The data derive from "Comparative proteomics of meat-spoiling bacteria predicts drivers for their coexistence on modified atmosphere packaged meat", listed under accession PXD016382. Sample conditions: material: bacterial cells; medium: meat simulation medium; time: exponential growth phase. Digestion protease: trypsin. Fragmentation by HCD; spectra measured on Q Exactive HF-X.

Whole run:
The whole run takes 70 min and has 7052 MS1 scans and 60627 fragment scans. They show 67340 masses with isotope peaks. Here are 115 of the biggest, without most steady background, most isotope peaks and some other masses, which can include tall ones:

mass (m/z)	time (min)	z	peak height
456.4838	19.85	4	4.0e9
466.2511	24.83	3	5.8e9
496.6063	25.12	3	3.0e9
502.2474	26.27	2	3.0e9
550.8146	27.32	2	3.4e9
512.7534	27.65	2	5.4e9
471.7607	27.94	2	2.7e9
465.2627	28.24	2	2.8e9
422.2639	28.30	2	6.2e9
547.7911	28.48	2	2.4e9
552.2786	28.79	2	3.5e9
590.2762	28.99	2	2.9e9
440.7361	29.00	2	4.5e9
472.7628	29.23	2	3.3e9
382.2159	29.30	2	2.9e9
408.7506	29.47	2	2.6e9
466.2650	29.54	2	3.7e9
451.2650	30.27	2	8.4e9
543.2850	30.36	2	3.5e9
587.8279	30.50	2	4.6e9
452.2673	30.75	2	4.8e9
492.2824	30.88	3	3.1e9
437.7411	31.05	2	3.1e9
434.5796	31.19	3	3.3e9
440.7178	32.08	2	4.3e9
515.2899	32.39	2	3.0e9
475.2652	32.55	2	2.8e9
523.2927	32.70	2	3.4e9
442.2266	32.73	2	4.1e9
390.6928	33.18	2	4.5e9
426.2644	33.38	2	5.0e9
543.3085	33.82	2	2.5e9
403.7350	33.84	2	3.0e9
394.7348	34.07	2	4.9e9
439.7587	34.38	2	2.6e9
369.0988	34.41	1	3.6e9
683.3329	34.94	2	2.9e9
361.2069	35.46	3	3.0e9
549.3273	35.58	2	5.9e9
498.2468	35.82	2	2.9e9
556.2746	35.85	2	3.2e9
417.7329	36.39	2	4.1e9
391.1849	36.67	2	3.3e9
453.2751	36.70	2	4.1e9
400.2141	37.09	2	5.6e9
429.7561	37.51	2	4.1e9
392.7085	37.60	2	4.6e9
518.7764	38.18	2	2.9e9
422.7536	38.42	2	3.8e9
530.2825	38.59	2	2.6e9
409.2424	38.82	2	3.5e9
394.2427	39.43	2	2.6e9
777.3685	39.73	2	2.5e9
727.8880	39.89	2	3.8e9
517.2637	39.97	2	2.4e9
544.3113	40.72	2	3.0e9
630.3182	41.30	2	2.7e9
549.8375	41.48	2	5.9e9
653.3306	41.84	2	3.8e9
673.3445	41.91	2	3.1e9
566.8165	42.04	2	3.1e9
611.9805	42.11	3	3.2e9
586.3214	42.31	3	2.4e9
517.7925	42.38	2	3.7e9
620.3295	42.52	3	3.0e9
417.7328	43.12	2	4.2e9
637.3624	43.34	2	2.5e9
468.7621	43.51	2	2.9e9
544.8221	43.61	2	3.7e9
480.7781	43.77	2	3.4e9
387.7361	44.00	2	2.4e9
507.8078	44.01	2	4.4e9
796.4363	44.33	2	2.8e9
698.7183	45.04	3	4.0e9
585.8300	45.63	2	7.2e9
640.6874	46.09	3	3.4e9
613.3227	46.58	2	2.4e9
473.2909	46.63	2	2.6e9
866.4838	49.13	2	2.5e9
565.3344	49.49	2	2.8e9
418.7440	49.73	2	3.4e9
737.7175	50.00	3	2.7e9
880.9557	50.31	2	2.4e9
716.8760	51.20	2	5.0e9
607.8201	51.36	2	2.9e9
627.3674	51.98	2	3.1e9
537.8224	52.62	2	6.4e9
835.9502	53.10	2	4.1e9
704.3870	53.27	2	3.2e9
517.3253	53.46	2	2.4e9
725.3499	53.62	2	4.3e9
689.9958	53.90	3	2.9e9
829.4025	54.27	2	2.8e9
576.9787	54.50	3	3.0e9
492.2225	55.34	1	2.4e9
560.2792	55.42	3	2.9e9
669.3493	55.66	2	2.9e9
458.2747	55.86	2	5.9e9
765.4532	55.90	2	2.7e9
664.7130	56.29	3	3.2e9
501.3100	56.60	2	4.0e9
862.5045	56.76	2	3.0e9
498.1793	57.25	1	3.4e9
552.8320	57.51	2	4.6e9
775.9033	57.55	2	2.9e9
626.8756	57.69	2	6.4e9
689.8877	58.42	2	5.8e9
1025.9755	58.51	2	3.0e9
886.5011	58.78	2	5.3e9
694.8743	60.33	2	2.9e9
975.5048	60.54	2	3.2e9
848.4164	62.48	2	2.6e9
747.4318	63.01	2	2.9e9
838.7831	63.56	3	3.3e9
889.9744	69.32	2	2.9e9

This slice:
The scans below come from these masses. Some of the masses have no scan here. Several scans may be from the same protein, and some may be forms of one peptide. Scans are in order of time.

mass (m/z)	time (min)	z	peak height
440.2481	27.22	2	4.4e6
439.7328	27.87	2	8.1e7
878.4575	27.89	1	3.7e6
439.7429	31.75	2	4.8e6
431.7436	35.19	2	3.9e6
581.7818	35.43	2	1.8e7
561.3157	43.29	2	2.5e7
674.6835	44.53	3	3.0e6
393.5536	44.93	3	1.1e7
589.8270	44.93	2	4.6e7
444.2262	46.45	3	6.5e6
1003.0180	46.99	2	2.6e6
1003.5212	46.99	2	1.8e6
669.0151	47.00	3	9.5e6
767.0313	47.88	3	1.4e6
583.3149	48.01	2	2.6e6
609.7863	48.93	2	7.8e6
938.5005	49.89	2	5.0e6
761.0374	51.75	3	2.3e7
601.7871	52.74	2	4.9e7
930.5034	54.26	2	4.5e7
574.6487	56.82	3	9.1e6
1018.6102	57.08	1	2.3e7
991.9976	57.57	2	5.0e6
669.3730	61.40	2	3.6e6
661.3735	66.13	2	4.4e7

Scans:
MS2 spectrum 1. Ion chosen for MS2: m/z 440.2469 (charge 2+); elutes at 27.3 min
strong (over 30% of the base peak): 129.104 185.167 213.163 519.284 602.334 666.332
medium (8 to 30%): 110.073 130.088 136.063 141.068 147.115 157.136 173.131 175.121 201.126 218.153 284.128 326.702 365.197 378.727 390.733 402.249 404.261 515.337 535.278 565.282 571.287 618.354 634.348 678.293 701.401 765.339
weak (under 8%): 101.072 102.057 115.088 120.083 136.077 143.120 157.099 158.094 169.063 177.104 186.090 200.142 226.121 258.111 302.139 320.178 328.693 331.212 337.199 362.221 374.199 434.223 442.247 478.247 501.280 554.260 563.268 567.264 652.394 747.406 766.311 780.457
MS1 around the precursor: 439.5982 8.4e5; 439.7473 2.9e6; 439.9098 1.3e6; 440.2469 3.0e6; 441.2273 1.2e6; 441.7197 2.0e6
Putative peptide: IVTSM[+15.9949]VGR picked at isotope +1 [confident, 99%]
Matched peaks: y1 +R 175.121 | y3 +VG 331.212 | y4 +M[+15.9949] 478.247 | y5 +S 565.282 | y6 +T 666.332 | b2 +IV 213.163 | y1-NH3 158.094 | y5-CH4SO 501.280 | y6-CH4SO 602.334 | y7-CH4SO 701.401 | y7-H2O^2 374.199 | a2 185.167

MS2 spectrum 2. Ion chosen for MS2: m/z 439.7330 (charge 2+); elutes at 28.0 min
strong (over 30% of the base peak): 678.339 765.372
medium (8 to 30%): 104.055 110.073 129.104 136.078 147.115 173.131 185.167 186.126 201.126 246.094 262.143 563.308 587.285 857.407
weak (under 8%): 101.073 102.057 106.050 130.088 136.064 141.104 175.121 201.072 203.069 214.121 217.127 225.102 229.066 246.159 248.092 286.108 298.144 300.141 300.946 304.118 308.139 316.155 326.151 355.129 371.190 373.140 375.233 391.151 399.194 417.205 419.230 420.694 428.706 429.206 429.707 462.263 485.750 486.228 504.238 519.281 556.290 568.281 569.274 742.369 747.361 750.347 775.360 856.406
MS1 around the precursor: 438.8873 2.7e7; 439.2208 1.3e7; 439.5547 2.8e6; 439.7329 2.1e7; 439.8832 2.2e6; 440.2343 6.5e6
Putative peptide: ISDTSIDK [confident, 99%]
Matched peaks: y1 +K 147.115 | y2 +D 262.143 | y3 +I 375.233 | y4 +S 462.263 | y5 +T 563.308 | y6 +D 678.339 | y7 +S 765.372 | b2 +IS 201.126 | b3 +D 316.155 | b4 +T 417.205 | b5 +S 504.238 | y1-H2O 129.104 | y1-NH3 130.088 | y7-H2O 747.361 | b3-H2O 298.144 | b4-H2O 399.194 | b5-H2O 486.228 | a2 173.131 | internal-SD 203.069 | internal-SDT-H2O 286.108 | internal-SDT 304.118 | internal-SDTS 391.151

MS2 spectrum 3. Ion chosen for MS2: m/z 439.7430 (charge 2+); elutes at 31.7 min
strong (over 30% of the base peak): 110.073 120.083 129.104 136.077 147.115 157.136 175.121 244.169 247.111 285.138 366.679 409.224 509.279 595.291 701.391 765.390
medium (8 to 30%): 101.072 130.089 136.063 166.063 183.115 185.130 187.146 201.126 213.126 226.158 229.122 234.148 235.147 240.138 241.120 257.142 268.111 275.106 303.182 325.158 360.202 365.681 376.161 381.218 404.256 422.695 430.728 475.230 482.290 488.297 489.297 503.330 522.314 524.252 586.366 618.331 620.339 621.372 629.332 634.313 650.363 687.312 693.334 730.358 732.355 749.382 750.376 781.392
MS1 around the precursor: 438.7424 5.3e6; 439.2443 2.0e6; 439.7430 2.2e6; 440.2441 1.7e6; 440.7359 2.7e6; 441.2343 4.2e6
Putative peptide: IDM[+15.9949]VGISK [confident, 99%]
Matched peaks: y1 +K 147.115 | y2 +S 234.148 | y4 +GI 404.256 | y5 +V 503.330 | y6 +M[+15.9949] 650.363 | y7 +D 765.390 | b2 +ID 229.122 | b3 +M[+15.9949] 376.161 | b4 +V 475.230 | y1-H2O 129.104 | y1-NH3 130.089 | y6-CH4SO 586.366 | y7-CH4SO 701.391 | a2 201.126
Likely co-fragmented peptide: FHADFSR (2+, m/z 440.22): y1 175.121 | b2 285.138 | y3 409.224 | y4 524.252 | y5 595.291 | y6 732.355

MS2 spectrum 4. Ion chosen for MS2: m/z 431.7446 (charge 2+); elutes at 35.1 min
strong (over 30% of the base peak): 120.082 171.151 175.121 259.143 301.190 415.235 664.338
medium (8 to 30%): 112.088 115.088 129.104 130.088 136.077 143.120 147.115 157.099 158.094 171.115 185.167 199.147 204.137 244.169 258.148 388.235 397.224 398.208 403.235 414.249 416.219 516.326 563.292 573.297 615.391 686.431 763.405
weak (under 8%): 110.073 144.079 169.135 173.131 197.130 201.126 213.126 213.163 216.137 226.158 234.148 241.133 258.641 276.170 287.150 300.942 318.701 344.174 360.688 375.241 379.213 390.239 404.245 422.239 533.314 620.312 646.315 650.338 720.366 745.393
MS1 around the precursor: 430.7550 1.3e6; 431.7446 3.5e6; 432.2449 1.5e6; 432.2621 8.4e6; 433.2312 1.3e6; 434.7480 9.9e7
Putative peptide: VVTFN[+0.9840]GPK [probable, 90%]
Matched peaks: y1 +K 147.115 | y2 +P 244.169 | y3 +G 301.190 | y4 +N[+0.9840] 416.219 | y5 +F 563.292 | y6 +T 664.338 | y7 +V 763.405 | b2 +VV 199.147 | y1-H2O 129.104 | y1-NH3 130.088 | y2-H2O 226.158 | y4-H2O 398.208 | y7-H2O 745.393 | a2 171.151 | immonium F 120.082

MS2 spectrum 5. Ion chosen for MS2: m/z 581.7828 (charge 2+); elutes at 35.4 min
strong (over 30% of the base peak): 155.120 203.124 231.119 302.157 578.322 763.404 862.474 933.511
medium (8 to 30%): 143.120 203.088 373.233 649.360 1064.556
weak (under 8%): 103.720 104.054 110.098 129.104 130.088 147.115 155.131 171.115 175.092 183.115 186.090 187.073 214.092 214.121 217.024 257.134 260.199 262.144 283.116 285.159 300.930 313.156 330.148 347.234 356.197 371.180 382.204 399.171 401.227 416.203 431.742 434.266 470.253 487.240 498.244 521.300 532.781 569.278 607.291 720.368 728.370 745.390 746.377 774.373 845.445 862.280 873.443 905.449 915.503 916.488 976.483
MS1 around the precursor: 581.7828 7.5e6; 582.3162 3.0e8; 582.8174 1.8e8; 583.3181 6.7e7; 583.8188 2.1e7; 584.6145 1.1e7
Putative peptide: ADAGQIMVDDK [probable, 90%]
Matched peaks: y1 +K 147.115 | y2 +D 262.144 | y6 720.368 | y8 +GQ 905.449 | y9 +A 976.483 | b2 +AD 187.073 | y1-H2O 129.104 | y1-NH3 130.088 | y7-NH3^2 416.203 | immonium M 104.054
Likely co-fragmented peptide: VMAVNAGSSSLK (2+, m/z 582.32): b2 231.119 | y2 260.199 | b3 302.157 | y3 347.234 | b4 401.227 | y4 434.266 | y5 521.300 | y6 578.322 | y7 649.360 | y8 763.404 | y9 862.474 | y10 933.511 | y11 1064.556

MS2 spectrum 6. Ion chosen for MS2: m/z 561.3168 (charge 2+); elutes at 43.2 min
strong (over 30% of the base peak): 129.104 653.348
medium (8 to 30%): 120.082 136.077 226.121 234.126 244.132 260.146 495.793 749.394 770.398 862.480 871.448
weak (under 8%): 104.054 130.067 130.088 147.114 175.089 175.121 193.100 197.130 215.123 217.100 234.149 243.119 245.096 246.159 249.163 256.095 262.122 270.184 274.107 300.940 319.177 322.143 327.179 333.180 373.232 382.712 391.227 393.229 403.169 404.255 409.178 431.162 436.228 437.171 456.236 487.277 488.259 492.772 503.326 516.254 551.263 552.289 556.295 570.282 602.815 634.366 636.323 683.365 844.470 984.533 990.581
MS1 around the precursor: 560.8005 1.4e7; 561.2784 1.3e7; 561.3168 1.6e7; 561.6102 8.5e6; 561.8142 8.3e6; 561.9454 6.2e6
Relative to scan 3, the neutral mass is about 243.15 Da heavier. Recurring here: scan 3's y1, y2, y4 and y5.
Putative peptide: MKIDMVGISK [probable, 90%]
Matched peaks: y1 +K 147.114 | y2 +S 234.149 | y4 +GI 404.255 | y5 +V 503.326 | y6 +M 634.366 | y7 +D 749.394 | y8 +I 862.480 | y9 +K 990.581 | y9^2 495.793 | b2 +MK 260.146 | b3 +I 373.232 | b4 +D 488.259 | y1-H2O 129.104 | y1-NH3 130.088 | y8-H2O 844.470 | y9-NH3^2 487.277 | b2-NH3 243.119 | b8-NH3 871.448 | b8-NH3^2 436.228 | internal-VGI 270.184 | internal-DMVG 403.169 | immonium M 104.054
Likely co-fragmented peptide: NFDTGYITSINHSGR (3+, m/z 561.28): y1 175.121 | b2 262.122 | y3 319.177 | y4 456.236 | y5 570.282 | y6 683.365 | y7 770.398 | y9 984.533

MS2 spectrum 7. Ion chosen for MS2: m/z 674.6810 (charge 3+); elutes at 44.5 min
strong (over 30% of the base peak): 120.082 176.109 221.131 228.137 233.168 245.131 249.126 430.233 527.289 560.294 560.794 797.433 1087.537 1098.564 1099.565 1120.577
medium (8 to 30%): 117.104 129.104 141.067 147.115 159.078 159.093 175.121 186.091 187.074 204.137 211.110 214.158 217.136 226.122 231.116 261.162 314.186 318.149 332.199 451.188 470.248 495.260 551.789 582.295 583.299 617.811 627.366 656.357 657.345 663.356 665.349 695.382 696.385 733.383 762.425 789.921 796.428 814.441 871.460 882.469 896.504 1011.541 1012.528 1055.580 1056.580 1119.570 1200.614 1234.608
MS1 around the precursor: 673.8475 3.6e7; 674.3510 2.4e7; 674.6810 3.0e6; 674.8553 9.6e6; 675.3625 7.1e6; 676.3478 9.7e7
Putative peptide: ADAGQIM[+15.9949]VDDKVVTFNGPK picked at isotope +1 [probable, 85%] / other [unlikely, 15%]
Matched peaks: y1 +K 147.115 | y6 663.356 | y7 +V 762.425 | y13^2 733.383 | y14^2 +I 789.921 | y16^2 +GQ 882.469 | b2 +AD 187.074 | y1-H2O 129.104 | a2 159.078 | immonium F 120.082

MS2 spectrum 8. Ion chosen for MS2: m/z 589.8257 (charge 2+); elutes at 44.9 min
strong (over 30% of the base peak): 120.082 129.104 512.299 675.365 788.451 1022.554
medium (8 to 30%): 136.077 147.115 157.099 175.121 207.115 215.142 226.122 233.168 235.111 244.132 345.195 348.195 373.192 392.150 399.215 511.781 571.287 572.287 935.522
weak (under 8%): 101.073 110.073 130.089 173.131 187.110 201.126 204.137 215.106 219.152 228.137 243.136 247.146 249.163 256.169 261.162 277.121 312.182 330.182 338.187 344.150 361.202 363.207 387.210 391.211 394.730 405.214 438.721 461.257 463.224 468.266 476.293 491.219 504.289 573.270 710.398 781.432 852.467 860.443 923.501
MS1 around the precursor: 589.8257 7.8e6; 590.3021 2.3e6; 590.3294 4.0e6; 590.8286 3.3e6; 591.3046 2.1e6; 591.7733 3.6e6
Putative peptide: GVSFIYISHR [confident, 99%]
Matched peaks: y1 +R 175.121 | y2 +H 312.182 | y3 +S 399.215 | y4 +I 512.299 | y5 +Y 675.365 | y5^2 338.187 | y6 +I 788.451 | y6^2 394.730 | y7 +F 935.522 | y7^2 468.266 | y8 +S 1022.554 | y8^2 511.781 | b2 +GV 157.099 | b3 +S 244.132 | b5 +FI 504.289 | b3-H2O 226.122 | b4-H2O 373.192 | a2 129.104 | a5 476.293 | internal-IS-CO 173.131 | internal-VS 187.110 | internal-IS 201.126 | internal-SF-CO 207.115 | internal-FI-CO 233.168 | internal-SF 235.111 | internal-FI 261.162 | internal-SFI-H2O 330.182 | internal-SFI 348.195 | immonium H 110.073 | immonium F 120.082 | immonium Y 136.077

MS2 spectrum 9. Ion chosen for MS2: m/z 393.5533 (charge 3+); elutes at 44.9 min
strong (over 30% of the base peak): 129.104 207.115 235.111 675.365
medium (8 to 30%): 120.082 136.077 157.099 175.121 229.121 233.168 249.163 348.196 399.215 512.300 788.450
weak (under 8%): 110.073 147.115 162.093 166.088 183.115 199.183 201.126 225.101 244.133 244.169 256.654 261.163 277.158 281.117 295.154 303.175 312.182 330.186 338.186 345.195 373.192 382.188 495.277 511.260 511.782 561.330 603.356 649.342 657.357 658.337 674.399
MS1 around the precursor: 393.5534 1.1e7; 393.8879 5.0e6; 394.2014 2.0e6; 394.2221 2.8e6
The same neutral mass as scan 8, at another charge and at about the same time. Recurring here: that scan's y1, y2, y3, y4, y5, y5^2, y6 and y8^2.
Putative peptide: GVSFIYISHR [confident, 99%]
Matched peaks: y1 +R 175.121 | y2 +H 312.182 | y3 +S 399.215 | y4 +I 512.300 | y4^2 256.654 | y5 +Y 675.365 | y5^2 338.186 | y6 +I 788.450 | y8^2 +SF 511.782 | b2 +GV 157.099 | b3 +S 244.133 | y2-NH3 295.154 | y3-NH3 382.188 | y4-NH3 495.277 | y5-H2O 657.357 | y5-NH3 658.337 | b4-H2O 373.192 | b6-H2O 649.342 | a2 129.104 | internal-IS-H2O 183.115 | internal-IS 201.126 | internal-SF-CO 207.115 | internal-SH 225.101 | internal-FI-CO 233.168 | internal-SF 235.111 | internal-IY-CO 249.163 | internal-FI 261.163 | internal-IY 277.158 | internal-SFI-H2O 330.186 | internal-SFI 348.196 | internal-SFIY 511.260 | immonium H 110.073 | immonium F 120.082 | immonium Y 136.077

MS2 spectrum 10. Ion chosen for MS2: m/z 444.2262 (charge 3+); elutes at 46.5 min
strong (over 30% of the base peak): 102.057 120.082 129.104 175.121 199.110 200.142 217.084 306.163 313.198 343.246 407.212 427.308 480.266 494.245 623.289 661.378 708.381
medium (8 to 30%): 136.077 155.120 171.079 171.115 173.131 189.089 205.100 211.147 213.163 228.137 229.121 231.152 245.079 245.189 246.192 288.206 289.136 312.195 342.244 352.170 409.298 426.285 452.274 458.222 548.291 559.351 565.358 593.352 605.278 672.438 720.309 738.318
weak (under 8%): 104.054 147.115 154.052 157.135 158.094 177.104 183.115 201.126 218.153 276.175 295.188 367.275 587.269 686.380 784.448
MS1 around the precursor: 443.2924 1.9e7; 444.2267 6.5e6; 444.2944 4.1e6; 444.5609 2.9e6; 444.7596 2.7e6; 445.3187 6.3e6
Putative peptide: KFGFLDESTMR [confident, 99%]
Matched peaks: y1 +R 175.121 | y2 +M 306.163 | y3 +T 407.212 | y4 +S 494.245 | y5 +E 623.289 | y6 +D 738.318 | b2 +KF 276.175 | b4 +GF 480.266 | b5 +L 593.352 | b6 +D 708.381 | y1-NH3 158.094 | y2-NH3 289.136 | y5-H2O 605.278 | y6-H2O 720.309 | a4 452.274 | a5 565.358 | internal-FGF 352.170 | immonium E 102.057 | immonium M 104.054 | immonium F 120.082

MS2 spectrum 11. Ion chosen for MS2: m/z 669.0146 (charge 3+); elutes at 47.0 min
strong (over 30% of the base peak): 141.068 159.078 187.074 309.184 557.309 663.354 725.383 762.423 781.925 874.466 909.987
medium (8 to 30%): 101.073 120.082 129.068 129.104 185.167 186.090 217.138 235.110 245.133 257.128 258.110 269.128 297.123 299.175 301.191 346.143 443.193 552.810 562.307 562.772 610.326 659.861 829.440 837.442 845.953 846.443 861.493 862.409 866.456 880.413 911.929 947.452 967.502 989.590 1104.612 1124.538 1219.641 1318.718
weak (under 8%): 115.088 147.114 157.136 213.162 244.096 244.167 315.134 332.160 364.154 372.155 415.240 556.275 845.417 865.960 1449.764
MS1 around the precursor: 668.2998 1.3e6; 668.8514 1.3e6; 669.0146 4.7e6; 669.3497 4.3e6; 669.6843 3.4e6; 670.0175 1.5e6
Against scan 5, the neutral mass is about 842.47 Da heavier. The peaks in common include that scan's b2 and y1. Shifted by that mass: that scan's y2 to 1104.612 (y10 here).
Putative peptide: ADAGQIMVDDKVVTFNGPK [confident, 99%]
Matched peaks: y1 +K 147.114 | y2 +P 244.167 | y3 +G 301.191 | y4 +N 415.240 | y5 +F 562.307 | y6 +T 663.354 | y7 +V 762.423 | y8 +V 861.493 | y9 +K 989.590 | y10 +D 1104.612 | y10^2 552.810 | y11 +D 1219.641 | y11^2 610.326 | y12 +V 1318.718 | y12^2 659.861 | y13 +M 1449.764 | y13^2 725.383 | y14^2 +I 781.925 | y15^2 +Q 845.953 | y16^2 +G 874.466 | y17^2 +A 909.987 | y18^2 +D 967.502 | b2 +AD 187.074 | b3 +A 258.110 | b4 +G 315.134 | b5 +Q 443.193 | b6 +I 556.275 | y1-H2O 129.104 | y15-NH3^2 837.442 | y16-NH3^2 865.960 | b4-H2O 297.123 | a2 159.078 | internal-AG 129.068 | internal-GQ 186.090 | internal-IM-CO 217.138 | internal-DAG 244.096 | internal-IM 245.133 | internal-AGQ 257.128 | internal-NGP 269.128 | internal-GQI 299.175 | internal-DAGQ 372.155 | immonium Q 101.073 | immonium F 120.082 | y16-NH3^2+i 866.456

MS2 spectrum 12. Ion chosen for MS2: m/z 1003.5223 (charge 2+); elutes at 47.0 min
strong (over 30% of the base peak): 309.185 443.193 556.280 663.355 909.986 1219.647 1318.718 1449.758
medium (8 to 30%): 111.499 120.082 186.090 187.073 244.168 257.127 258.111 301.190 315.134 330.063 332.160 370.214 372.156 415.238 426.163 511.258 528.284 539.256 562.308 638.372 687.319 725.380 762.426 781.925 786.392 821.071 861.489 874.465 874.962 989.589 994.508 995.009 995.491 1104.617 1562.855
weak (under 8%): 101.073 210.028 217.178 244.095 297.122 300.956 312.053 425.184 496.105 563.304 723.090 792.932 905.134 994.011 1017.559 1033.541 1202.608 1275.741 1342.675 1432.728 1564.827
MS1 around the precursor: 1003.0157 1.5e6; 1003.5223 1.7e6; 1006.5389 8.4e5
Putative peptide: ADAGQIMVDDKVVTFNGPK picked at isotope +1 [confident, 99%]
Matched peaks: y2 +PK 244.168 | y3 +G 301.190 | y4 +N 415.238 | y5 +F 562.308 | y6 +T 663.355 | y7 +V 762.426 | y8 +V 861.489 | y9 +K 989.589 | y10 +D 1104.617 | y11 +D 1219.647 | y12 +V 1318.718 | y13 +M 1449.758 | y13^2 725.380 | y14 +I 1562.855 | y14^2 781.925 | y16^2 +GQ 874.465 | y17^2 +A 909.986 | b2 +AD 187.073 | b3 +A 258.111 | b4 +G 315.134 | b5 +Q 443.193 | b6 +I 556.280 | b7 +M 687.319 | b8 +V 786.392 | b13 1342.675 | y11-NH3 1202.608 | y13-NH3 1432.728 | b4-H2O 297.122 | b5-H2O 425.184 | b5-NH3 426.163 | b6-NH3 539.256 | a6 528.284 | prec-H2O^2 994.011 | prec-NH3^2 994.508 | internal-GQ 186.090 | internal-DAG 244.095 | internal-AGQ 257.127 | internal-AGQI 370.214 | internal-DAGQ 372.156 | immonium Q 101.073 | immonium F 120.082 | y16^2+i 874.962 | prec-NH3^2+i 995.009

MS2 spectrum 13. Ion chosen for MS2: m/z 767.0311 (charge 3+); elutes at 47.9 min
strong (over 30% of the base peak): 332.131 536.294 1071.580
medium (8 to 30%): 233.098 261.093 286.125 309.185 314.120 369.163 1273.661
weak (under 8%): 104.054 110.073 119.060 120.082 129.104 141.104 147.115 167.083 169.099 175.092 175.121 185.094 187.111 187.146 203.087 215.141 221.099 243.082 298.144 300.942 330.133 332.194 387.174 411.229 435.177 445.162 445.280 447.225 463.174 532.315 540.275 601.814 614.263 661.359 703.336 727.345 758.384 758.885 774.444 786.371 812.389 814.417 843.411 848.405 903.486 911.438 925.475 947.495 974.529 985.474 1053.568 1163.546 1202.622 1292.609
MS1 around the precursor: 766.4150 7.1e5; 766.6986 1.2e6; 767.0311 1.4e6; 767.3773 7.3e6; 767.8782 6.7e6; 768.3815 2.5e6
Putative peptide: DVDFHLGNAEVHALM[+15.9949]GEN[+0.9840]GAGK picked at isotope +1 [possible, 60%] / other [possible, 40%]
Matched peaks: y1 +K 147.115 | y4 +GAG 332.194 | y5 +N[+0.9840] 447.225 | y16^2 786.371 | y18^2 +HL 911.438 | b3 +DVD 330.133 | b5 +FH 614.263 | b6 +L 727.345 | b13^2 703.336 | y1-H2O 129.104 | a2 187.111 | immonium M 104.054 | immonium H 110.073 | immonium F 120.082

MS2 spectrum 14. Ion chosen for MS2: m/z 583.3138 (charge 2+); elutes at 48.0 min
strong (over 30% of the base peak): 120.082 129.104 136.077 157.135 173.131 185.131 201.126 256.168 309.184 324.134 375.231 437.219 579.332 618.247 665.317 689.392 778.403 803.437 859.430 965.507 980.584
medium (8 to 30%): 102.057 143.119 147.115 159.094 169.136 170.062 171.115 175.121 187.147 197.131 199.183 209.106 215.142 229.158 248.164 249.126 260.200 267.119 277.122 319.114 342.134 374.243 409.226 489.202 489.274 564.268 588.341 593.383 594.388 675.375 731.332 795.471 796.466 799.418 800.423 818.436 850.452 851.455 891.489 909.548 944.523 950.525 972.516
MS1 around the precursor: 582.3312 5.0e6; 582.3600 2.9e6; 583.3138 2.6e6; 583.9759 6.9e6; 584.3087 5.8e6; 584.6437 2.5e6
Putative peptide: SLFETVN[+0.9840]NLK [likely, 75%] / SLFETVNN[+0.9840]LK [unlikely, 20%]
Localization is not certain.
Matched peaks, taking the likeliest candidate: y1 +K 147.115 | y2 +L 260.200 | y3 +N 374.243 | y4 +N[+0.9840] 489.274 | y5 +V 588.341 | y6 +T 689.392 | y7 +E 818.436 | y8 +F 965.507 | b2 +SL 201.126 | y1-H2O 129.104 | y7-H2O 800.423 | a2 173.131 | immonium E 102.057 | immonium F 120.082

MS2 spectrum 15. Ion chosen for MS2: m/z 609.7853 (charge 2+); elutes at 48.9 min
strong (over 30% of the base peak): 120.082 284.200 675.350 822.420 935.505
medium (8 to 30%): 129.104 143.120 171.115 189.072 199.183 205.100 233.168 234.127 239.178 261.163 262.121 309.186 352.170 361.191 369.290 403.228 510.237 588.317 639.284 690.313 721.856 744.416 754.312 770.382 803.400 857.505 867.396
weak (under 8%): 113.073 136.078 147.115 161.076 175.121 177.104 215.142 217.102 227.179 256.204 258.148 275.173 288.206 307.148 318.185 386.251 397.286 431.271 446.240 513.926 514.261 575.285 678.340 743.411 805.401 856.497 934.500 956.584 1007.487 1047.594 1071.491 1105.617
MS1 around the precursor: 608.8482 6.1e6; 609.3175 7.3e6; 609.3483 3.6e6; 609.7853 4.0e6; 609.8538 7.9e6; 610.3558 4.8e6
Putative peptide: FGFLDESTM[+15.9949]R [confident, 99%]
Matched peaks: y1 +R 175.121 | y4 +STM[+15.9949] 510.237 | y5 +E 639.284 | y6 +D 754.312 | y7 +L 867.396 | y9 +GF 1071.491 | b2 +FG 205.100 | b3 +F 352.170 | y4-CH4SO 446.240 | y5-CH4SO 575.285 | y6-CH4SO 690.313 | y7-CH4SO 803.400 | y9-CH4SO 1007.487 | a2 177.104 | internal-GFL 318.185 | immonium F 120.082
Likely co-fragmented peptide: LGILFSGQGAQK (2+, m/z 609.85): y1 147.115 | b2 171.115 | y2 275.173 | b3 284.200 | b4 397.286 | y6 588.317 | y7 675.350 | y8 822.420 | y9 935.505 | y11 1105.617

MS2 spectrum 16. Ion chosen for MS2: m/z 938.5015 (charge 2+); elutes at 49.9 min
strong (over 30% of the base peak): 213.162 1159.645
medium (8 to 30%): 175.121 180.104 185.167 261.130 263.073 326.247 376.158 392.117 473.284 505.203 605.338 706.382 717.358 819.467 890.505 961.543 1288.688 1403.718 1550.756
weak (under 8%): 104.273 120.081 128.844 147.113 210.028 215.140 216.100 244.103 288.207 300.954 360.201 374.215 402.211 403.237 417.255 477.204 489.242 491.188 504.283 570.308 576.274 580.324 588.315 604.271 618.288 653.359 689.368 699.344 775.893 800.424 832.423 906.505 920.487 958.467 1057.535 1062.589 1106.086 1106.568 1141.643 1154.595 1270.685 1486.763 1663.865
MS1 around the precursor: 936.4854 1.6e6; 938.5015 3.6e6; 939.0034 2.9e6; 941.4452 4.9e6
Putative peptide: VIIM[+15.9949]DEPTAALTTSEIR [confident, 99%]
Matched peaks: y1 +R 175.121 | y2 +I 288.207 | y3 +E 417.255 | y4 +S 504.283 | y5 +T 605.338 | y6 +T 706.382 | y7 +L 819.467 | y8 +A 890.505 | y9 +A 961.543 | y10 +T 1062.589 | y11 +P 1159.645 | y11^2 580.324 | y12 +E 1288.688 | y13 +D 1403.718 | y14 +M[+15.9949] 1550.756 | y15^2 +I 832.423 | b2 +VI 213.162 | b3 +I 326.247 | b4 +M[+15.9949] 473.284 | b5 +D 588.315 | b6 +E 717.358 | b10 1057.535 | y11-H2O 1141.643 | y12-H2O 1270.685 | y14-CH4SO 1486.763 | y15-CH4SO^2 800.424 | b5-H2O 570.308 | b6-CH4SO 653.359 | b6-H2O 699.344 | a2 185.167 | prec-CH4SO^2 906.505 | internal-LT 215.140 | internal-IM[+15.9949] 261.130 | internal-M[+15.9949]D 263.073 | internal-IIM[+15.9949] 374.215 | internal-IM[+15.9949]D 376.158 | internal-M[+15.9949]DE 392.117 | internal-IIM[+15.9949]D 489.242 | internal-IM[+15.9949]DE 505.203

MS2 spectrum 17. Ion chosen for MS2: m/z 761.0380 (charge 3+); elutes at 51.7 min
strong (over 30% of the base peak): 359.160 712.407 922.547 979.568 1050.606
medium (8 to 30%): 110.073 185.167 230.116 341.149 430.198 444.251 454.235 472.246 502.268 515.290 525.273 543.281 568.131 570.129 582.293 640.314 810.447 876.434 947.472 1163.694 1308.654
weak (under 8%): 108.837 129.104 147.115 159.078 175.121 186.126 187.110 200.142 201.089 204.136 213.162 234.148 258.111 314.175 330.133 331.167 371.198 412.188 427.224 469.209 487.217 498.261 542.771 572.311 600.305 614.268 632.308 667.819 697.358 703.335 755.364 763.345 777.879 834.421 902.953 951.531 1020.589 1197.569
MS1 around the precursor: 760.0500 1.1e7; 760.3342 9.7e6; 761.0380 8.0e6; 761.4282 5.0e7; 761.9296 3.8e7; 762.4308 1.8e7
Putative peptide: DVDFHLGNAEVHALMGENGAGK [possible, 50%] / DVDFHIGNAEVHALMGENGAGK [possible, 50%]
The I/L forms fit the peaks equally well.
Matched peaks, taking the likeliest candidate: y1 +K 147.115 | y2 +G 204.136 | y7 632.308 | y8 +M 763.345 | y9 +L 876.434 | y10 +A 947.472 | y11^2 +H 542.771 | y16^2 777.879 | y17^2 +L 834.421 | y18^2 +H 902.953 | b3 +DVD 330.133 | b5 +FH 614.268 | b11 1197.569 | b12^2 +H 667.819 | b13^2 +A 703.335 | y1-H2O 129.104 | y2-H2O 186.126 | a2 187.110 | prec-NH3^3 755.364 | immonium H 110.073
Likely co-fragmented peptide: TGAEIAGPIPLPTER (2+, m/z 761.43): b2 159.078 | y1 175.121 | b3 230.116 | b4 359.160 | b5 472.246 | y4 502.268 | b6 543.281 | b7 600.305 | b8 697.358 | y6 712.407 | b9 810.447 | y8 922.547 | y9 979.568 | b11 1020.589 | y10 1050.606 | y11 1163.694

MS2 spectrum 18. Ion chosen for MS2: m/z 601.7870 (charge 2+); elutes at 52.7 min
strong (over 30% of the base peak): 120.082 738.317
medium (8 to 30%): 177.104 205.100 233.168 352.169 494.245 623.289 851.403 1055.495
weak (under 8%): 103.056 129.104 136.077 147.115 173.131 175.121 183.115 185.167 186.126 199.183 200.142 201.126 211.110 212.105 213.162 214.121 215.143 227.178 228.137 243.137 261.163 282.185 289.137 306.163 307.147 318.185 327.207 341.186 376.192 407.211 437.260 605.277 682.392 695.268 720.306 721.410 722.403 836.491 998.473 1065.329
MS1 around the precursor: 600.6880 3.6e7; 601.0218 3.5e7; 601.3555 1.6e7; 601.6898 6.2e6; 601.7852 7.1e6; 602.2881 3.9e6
Compared with scan 15, the neutral mass is about 16.00 Da lighter. The peaks in common include that scan's b2, b3 and y1. Shifted by that mass: scan 15's y4 to 494.245, y5 to 623.289, y6 to 738.317, y7 to 851.403, y9 to 1055.495.
Putative peptide: FGFLDESTMR [confident, 99%]
Matched peaks: y1 +R 175.121 | y2 +M 306.163 | y3 +T 407.211 | y4 +S 494.245 | y5 +E 623.289 | y6 +D 738.317 | y7 +L 851.403 | y8 +F 998.473 | y9 +G 1055.495 | b2 +FG 205.100 | b3 +F 352.169 | y2-NH3 289.137 | y5-H2O 605.277 | y6-H2O 720.306 | a2 177.104 | internal-FL-CO 233.168 | internal-FL 261.163 | internal-GFL 318.185 | internal-FLD 376.192 | immonium F 120.082

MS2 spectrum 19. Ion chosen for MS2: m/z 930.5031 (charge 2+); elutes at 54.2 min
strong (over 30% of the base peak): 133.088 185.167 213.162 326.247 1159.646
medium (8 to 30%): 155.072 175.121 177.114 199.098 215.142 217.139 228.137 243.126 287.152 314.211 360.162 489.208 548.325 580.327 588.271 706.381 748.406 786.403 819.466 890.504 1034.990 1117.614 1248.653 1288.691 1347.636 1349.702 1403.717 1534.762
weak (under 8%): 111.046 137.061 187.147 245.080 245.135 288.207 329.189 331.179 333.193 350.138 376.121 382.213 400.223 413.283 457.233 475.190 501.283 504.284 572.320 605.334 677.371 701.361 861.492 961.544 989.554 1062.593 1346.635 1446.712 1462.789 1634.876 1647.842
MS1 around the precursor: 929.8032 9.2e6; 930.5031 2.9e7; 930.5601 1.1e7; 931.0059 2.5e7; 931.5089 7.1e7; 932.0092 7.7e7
Relative to scan 16, the neutral mass is about 16.00 Da lighter. Shared peaks include that scan's y7, y8, y9, y10, y11, y11^2, y12 and y13. Moved by the same mass: that scan's b5 to 572.320, b6 to 701.361, y14 to 1534.762.
Putative peptide: VIIMDEPTAALTTSEIR [confident, 99%]
Matched peaks: y1 +R 175.121 | y2 +I 288.207 | y4 +SE 504.284 | y5 +T 605.334 | y6 +T 706.381 | y7 +L 819.466 | y8 +A 890.504 | y9 +A 961.544 | y10 +T 1062.593 | y11 +P 1159.646 | y11^2 580.327 | y12 +E 1288.691 | y13 +D 1403.717 | y14 +M 1534.762 | y15 +I 1647.842 | b2 +VI 213.162 | b3 +I 326.247 | b5 +MD 572.320 | b6 +E 701.361 | y3-NH3 400.223 | a2 185.167 | internal-IM-CO 217.139 | internal-DE 245.080 | internal-IM 245.135 | internal-IMD 360.162 | internal-MDE 376.121 | internal-IMDE 489.208
Likely co-fragmented peptide: TLVVVDEDNENAILSAR (2+, m/z 929.50): b2 215.142 | b3 314.211 | y3 333.193 | b4 413.283 | y12 1346.635

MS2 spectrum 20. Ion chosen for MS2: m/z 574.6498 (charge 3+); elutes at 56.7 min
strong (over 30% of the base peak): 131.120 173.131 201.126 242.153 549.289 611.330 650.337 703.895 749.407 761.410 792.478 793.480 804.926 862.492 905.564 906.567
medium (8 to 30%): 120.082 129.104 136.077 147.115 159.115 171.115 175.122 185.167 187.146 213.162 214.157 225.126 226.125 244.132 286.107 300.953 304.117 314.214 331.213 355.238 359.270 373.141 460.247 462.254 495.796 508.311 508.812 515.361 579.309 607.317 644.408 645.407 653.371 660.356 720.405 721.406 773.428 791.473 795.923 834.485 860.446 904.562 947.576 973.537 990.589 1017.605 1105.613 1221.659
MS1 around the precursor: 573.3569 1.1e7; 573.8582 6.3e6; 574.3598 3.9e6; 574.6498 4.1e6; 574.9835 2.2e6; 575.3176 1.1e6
Relative to scan 2, the neutral mass is about 843.48 Da heavier. Shared peaks include that scan's b2. Moved by the same mass: that scan's y1 to 990.589 (y9 here), y2 to 1105.613 (y10 here).
Putative peptide: ISDTSIDKIVTSMVGR [confident, 99%]
Matched peaks: y1 +R 175.122 | y3 +VG 331.213 | y4 +M 462.254 | y5 +S 549.289 | y6 +T 650.337 | y7 +V 749.407 | y8 +I 862.492 | y9 +K 990.589 | y9^2 495.796 | y10 +D 1105.613 | y12^2 +SI 653.371 | y13^2 +T 703.895 | y14^2 +D 761.410 | y15^2 +S 804.926 | b2 +IS 201.126 | b8 860.446 | b9 +I 973.537 | y15-H2O^2 795.923 | a2 173.131 | internal-IV-CO 185.167 | internal-IV 213.162 | internal-DK 244.132 | internal-SDT-H2O 286.107 | internal-SDT 304.117 | internal-IVT 314.214

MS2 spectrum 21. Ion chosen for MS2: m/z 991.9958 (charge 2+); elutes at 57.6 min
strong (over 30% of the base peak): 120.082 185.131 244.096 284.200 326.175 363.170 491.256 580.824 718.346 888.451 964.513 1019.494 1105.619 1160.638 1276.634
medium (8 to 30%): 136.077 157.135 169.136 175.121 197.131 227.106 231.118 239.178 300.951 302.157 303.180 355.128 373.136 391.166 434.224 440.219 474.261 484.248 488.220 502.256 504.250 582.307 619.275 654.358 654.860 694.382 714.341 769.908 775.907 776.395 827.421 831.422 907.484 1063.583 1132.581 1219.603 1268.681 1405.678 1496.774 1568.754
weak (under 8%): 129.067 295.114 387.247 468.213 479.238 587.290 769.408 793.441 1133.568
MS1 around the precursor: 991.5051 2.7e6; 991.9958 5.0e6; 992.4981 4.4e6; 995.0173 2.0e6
Putative peptide: IAVMYEGSLMGIVDNNEK [confident, 99%]
Matched peaks: y4 504.250 | y5 +D 619.275 | y6 +V 718.346 | y7 +I 831.422 | y8 +G 888.451 | y9 +M 1019.494 | y10 +L 1132.581 | y11 +S 1219.603 | y12 +G 1276.634 | y13 +E 1405.678 | y14 +Y 1568.754 | b2 +IA 185.131 | b3 +V 284.200 | a2 157.135 | internal-AVM 302.157 | immonium Y 136.077

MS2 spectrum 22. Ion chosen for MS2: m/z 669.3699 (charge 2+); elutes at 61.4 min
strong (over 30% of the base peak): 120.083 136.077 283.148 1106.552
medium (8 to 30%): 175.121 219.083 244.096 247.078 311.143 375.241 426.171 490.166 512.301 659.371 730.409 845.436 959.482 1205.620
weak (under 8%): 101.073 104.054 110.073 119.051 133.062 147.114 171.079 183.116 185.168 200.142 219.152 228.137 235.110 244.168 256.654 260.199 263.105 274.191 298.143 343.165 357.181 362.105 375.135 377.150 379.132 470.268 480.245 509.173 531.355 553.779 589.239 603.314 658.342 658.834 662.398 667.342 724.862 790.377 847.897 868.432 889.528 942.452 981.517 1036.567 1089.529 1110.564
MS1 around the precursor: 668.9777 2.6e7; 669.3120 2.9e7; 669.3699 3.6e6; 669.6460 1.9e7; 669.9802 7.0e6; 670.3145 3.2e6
Putative peptide: STLM[+15.9949]NIMTGLLK [probable, 90%]
Matched peaks: y1 +K 147.114 | y2 +L 260.199 | y5 +TGL 531.355 | y6 +M 662.398 | y8 +NI 889.528 | y9 +M[+15.9949] 1036.567 | b2-H2O 171.079 | immonium M 104.054
Likely co-fragmented peptide: YFDMDQVFNDAFHTVR (3+, m/z 668.98): y1 175.121 | y2 274.191 | b2 311.143 | y3 375.241 | b3 426.171 | y4 512.301 | y5 659.371 | y6 730.409 | y7 845.436 | y8 959.482 | y9 1106.552 | y10 1205.620

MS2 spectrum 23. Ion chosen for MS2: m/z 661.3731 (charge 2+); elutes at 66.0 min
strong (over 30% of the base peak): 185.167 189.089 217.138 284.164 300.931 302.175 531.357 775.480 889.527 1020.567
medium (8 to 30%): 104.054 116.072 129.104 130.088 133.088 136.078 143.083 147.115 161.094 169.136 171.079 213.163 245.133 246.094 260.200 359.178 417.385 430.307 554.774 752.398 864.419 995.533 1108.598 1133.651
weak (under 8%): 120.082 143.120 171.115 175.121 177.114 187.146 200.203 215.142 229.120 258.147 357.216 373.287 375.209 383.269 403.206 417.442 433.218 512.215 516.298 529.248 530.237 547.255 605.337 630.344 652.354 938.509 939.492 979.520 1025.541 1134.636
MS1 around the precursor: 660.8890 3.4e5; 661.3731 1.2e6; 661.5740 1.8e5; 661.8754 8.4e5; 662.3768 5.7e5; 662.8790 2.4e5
Compared with scan 22, the neutral mass is about 15.99 Da lighter. Recurring here: scan 22's y1, y2, y5 and y8. Moved by the same mass: that scan's y9 to 1020.567.
Putative peptide: STLMNIMTGLLK [confident, 99%]
Matched peaks: y1 +K 147.115 | y2 +L 260.200 | y3 +L 373.287 | y4 +G 430.307 | y5 +T 531.357 | y7 +IM 775.480 | y8 +N 889.527 | y9 +M 1020.567 | y10 +L 1133.651 | b2 +ST 189.089 | b3 +L 302.175 | b4 +M 433.218 | b5 +N 547.255 | y1-H2O 129.104 | y1-NH3 130.088 | b2-H2O 171.079 | b3-H2O 284.164 | b5-H2O 529.248 | b5-NH3 530.237 | a2 161.094 | internal-GL-CO 143.120 | internal-GL 171.115 | internal-TL-CO 187.146 | internal-TL 215.142 | internal-LM-CO 217.138 | internal-LM 245.133 | internal-MN 246.094 | internal-LMN 359.178 | internal-IMTG 403.206 | immonium M 104.054

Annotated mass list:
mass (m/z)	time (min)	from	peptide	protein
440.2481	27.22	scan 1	IVTSM[+15.9949]VGR picked at isotope +1	Sugar ABC transporter ATP-binding protein (A0AB35FYN0)
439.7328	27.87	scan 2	ISDTSIDK	Sugar ABC transporter ATP-binding protein (A0AB35FYN0)
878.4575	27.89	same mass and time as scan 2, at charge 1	ISDTSIDK	Sugar ABC transporter ATP-binding protein (A0AB35FYN0)
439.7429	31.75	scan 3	IDM[+15.9949]VGISK	Sugar ABC transporter ATP-binding protein (A0AB35FYN0)
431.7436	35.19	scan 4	VVTFN[+0.9840]GPK	Sugar ABC transporter ATP-binding protein (A0AB35FYN0)
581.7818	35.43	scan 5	ADAGQIMVDDK	Sugar ABC transporter ATP-binding protein (A0AB35FYN0)
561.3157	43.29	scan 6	MKIDMVGISK	Sugar ABC transporter ATP-binding protein (A0AB35FYN0)
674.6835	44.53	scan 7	ADAGQIM[+15.9949]VDDKVVTFNGPK picked at isotope +1	Sugar ABC transporter ATP-binding protein (A0AB35FYN0)
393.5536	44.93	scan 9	GVSFIYISHR	Sugar ABC transporter ATP-binding protein (A0AB35FYN0)
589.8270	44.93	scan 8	GVSFIYISHR	Sugar ABC transporter ATP-binding protein (A0AB35FYN0)
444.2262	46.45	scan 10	KFGFLDESTMR	Sugar ABC transporter ATP-binding protein (A0AB35FYN0)
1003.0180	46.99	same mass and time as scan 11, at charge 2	ADAGQIMVDDKVVTFNGPK	Sugar ABC transporter ATP-binding protein (A0AB35FYN0)
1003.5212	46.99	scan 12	ADAGQIMVDDKVVTFNGPK picked at isotope +1	Sugar ABC transporter ATP-binding protein (A0AB35FYN0)
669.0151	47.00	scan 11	ADAGQIMVDDKVVTFNGPK	Sugar ABC transporter ATP-binding protein (A0AB35FYN0)
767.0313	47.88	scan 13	DVDFHLGNAEVHALM[+15.9949]GEN[+0.9840]GAGK picked at isotope +1 (uncertain)	Sugar ABC transporter ATP-binding protein (A0AB35FYN0), if the peptide is right
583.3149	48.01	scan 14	SLFETVN[+0.9840]NLK (site uncertain)	Sugar ABC transporter ATP-binding protein (A0AB35FYN0)
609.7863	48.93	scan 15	FGFLDESTM[+15.9949]R	Sugar ABC transporter ATP-binding protein (A0AB35FYN0)
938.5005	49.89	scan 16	VIIM[+15.9949]DEPTAALTTSEIR	Sugar ABC transporter ATP-binding protein (A0AB35FYN0)
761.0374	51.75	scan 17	DVDFHLGNAEVHALMGENGAGK (I or L uncertain)	Sugar ABC transporter ATP-binding protein (A0AB35FYN0)
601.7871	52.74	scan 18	FGFLDESTMR	Sugar ABC transporter ATP-binding protein (A0AB35FYN0)
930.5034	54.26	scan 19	VIIMDEPTAALTTSEIR	Sugar ABC transporter ATP-binding protein (A0AB35FYN0)
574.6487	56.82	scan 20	ISDTSIDKIVTSMVGR	Sugar ABC transporter ATP-binding protein (A0AB35FYN0)
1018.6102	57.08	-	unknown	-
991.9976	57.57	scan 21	IAVMYEGSLMGIVDNNEK	a variant or close relative of Sugar ABC transporter ATP-binding protein (A0AB35FYN0)
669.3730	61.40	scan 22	STLM[+15.9949]NIMTGLLK	Sugar ABC transporter ATP-binding protein (A0AB35FYN0)
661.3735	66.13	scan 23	STLMNIMTGLLK	Sugar ABC transporter ATP-binding protein (A0AB35FYN0)

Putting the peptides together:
- Scans 1, 2, 3, 4, 5, 6, 7, 8, 9, 10, 11, 12, 14, 15, 16, 17, 18, 19, 20, 21, 22 and 23: 16 peptides of Sugar ABC transporter ATP-binding protein (KII88_04180, A0AB35FYN0) or of its close relatives. Scan 13 may belong here too.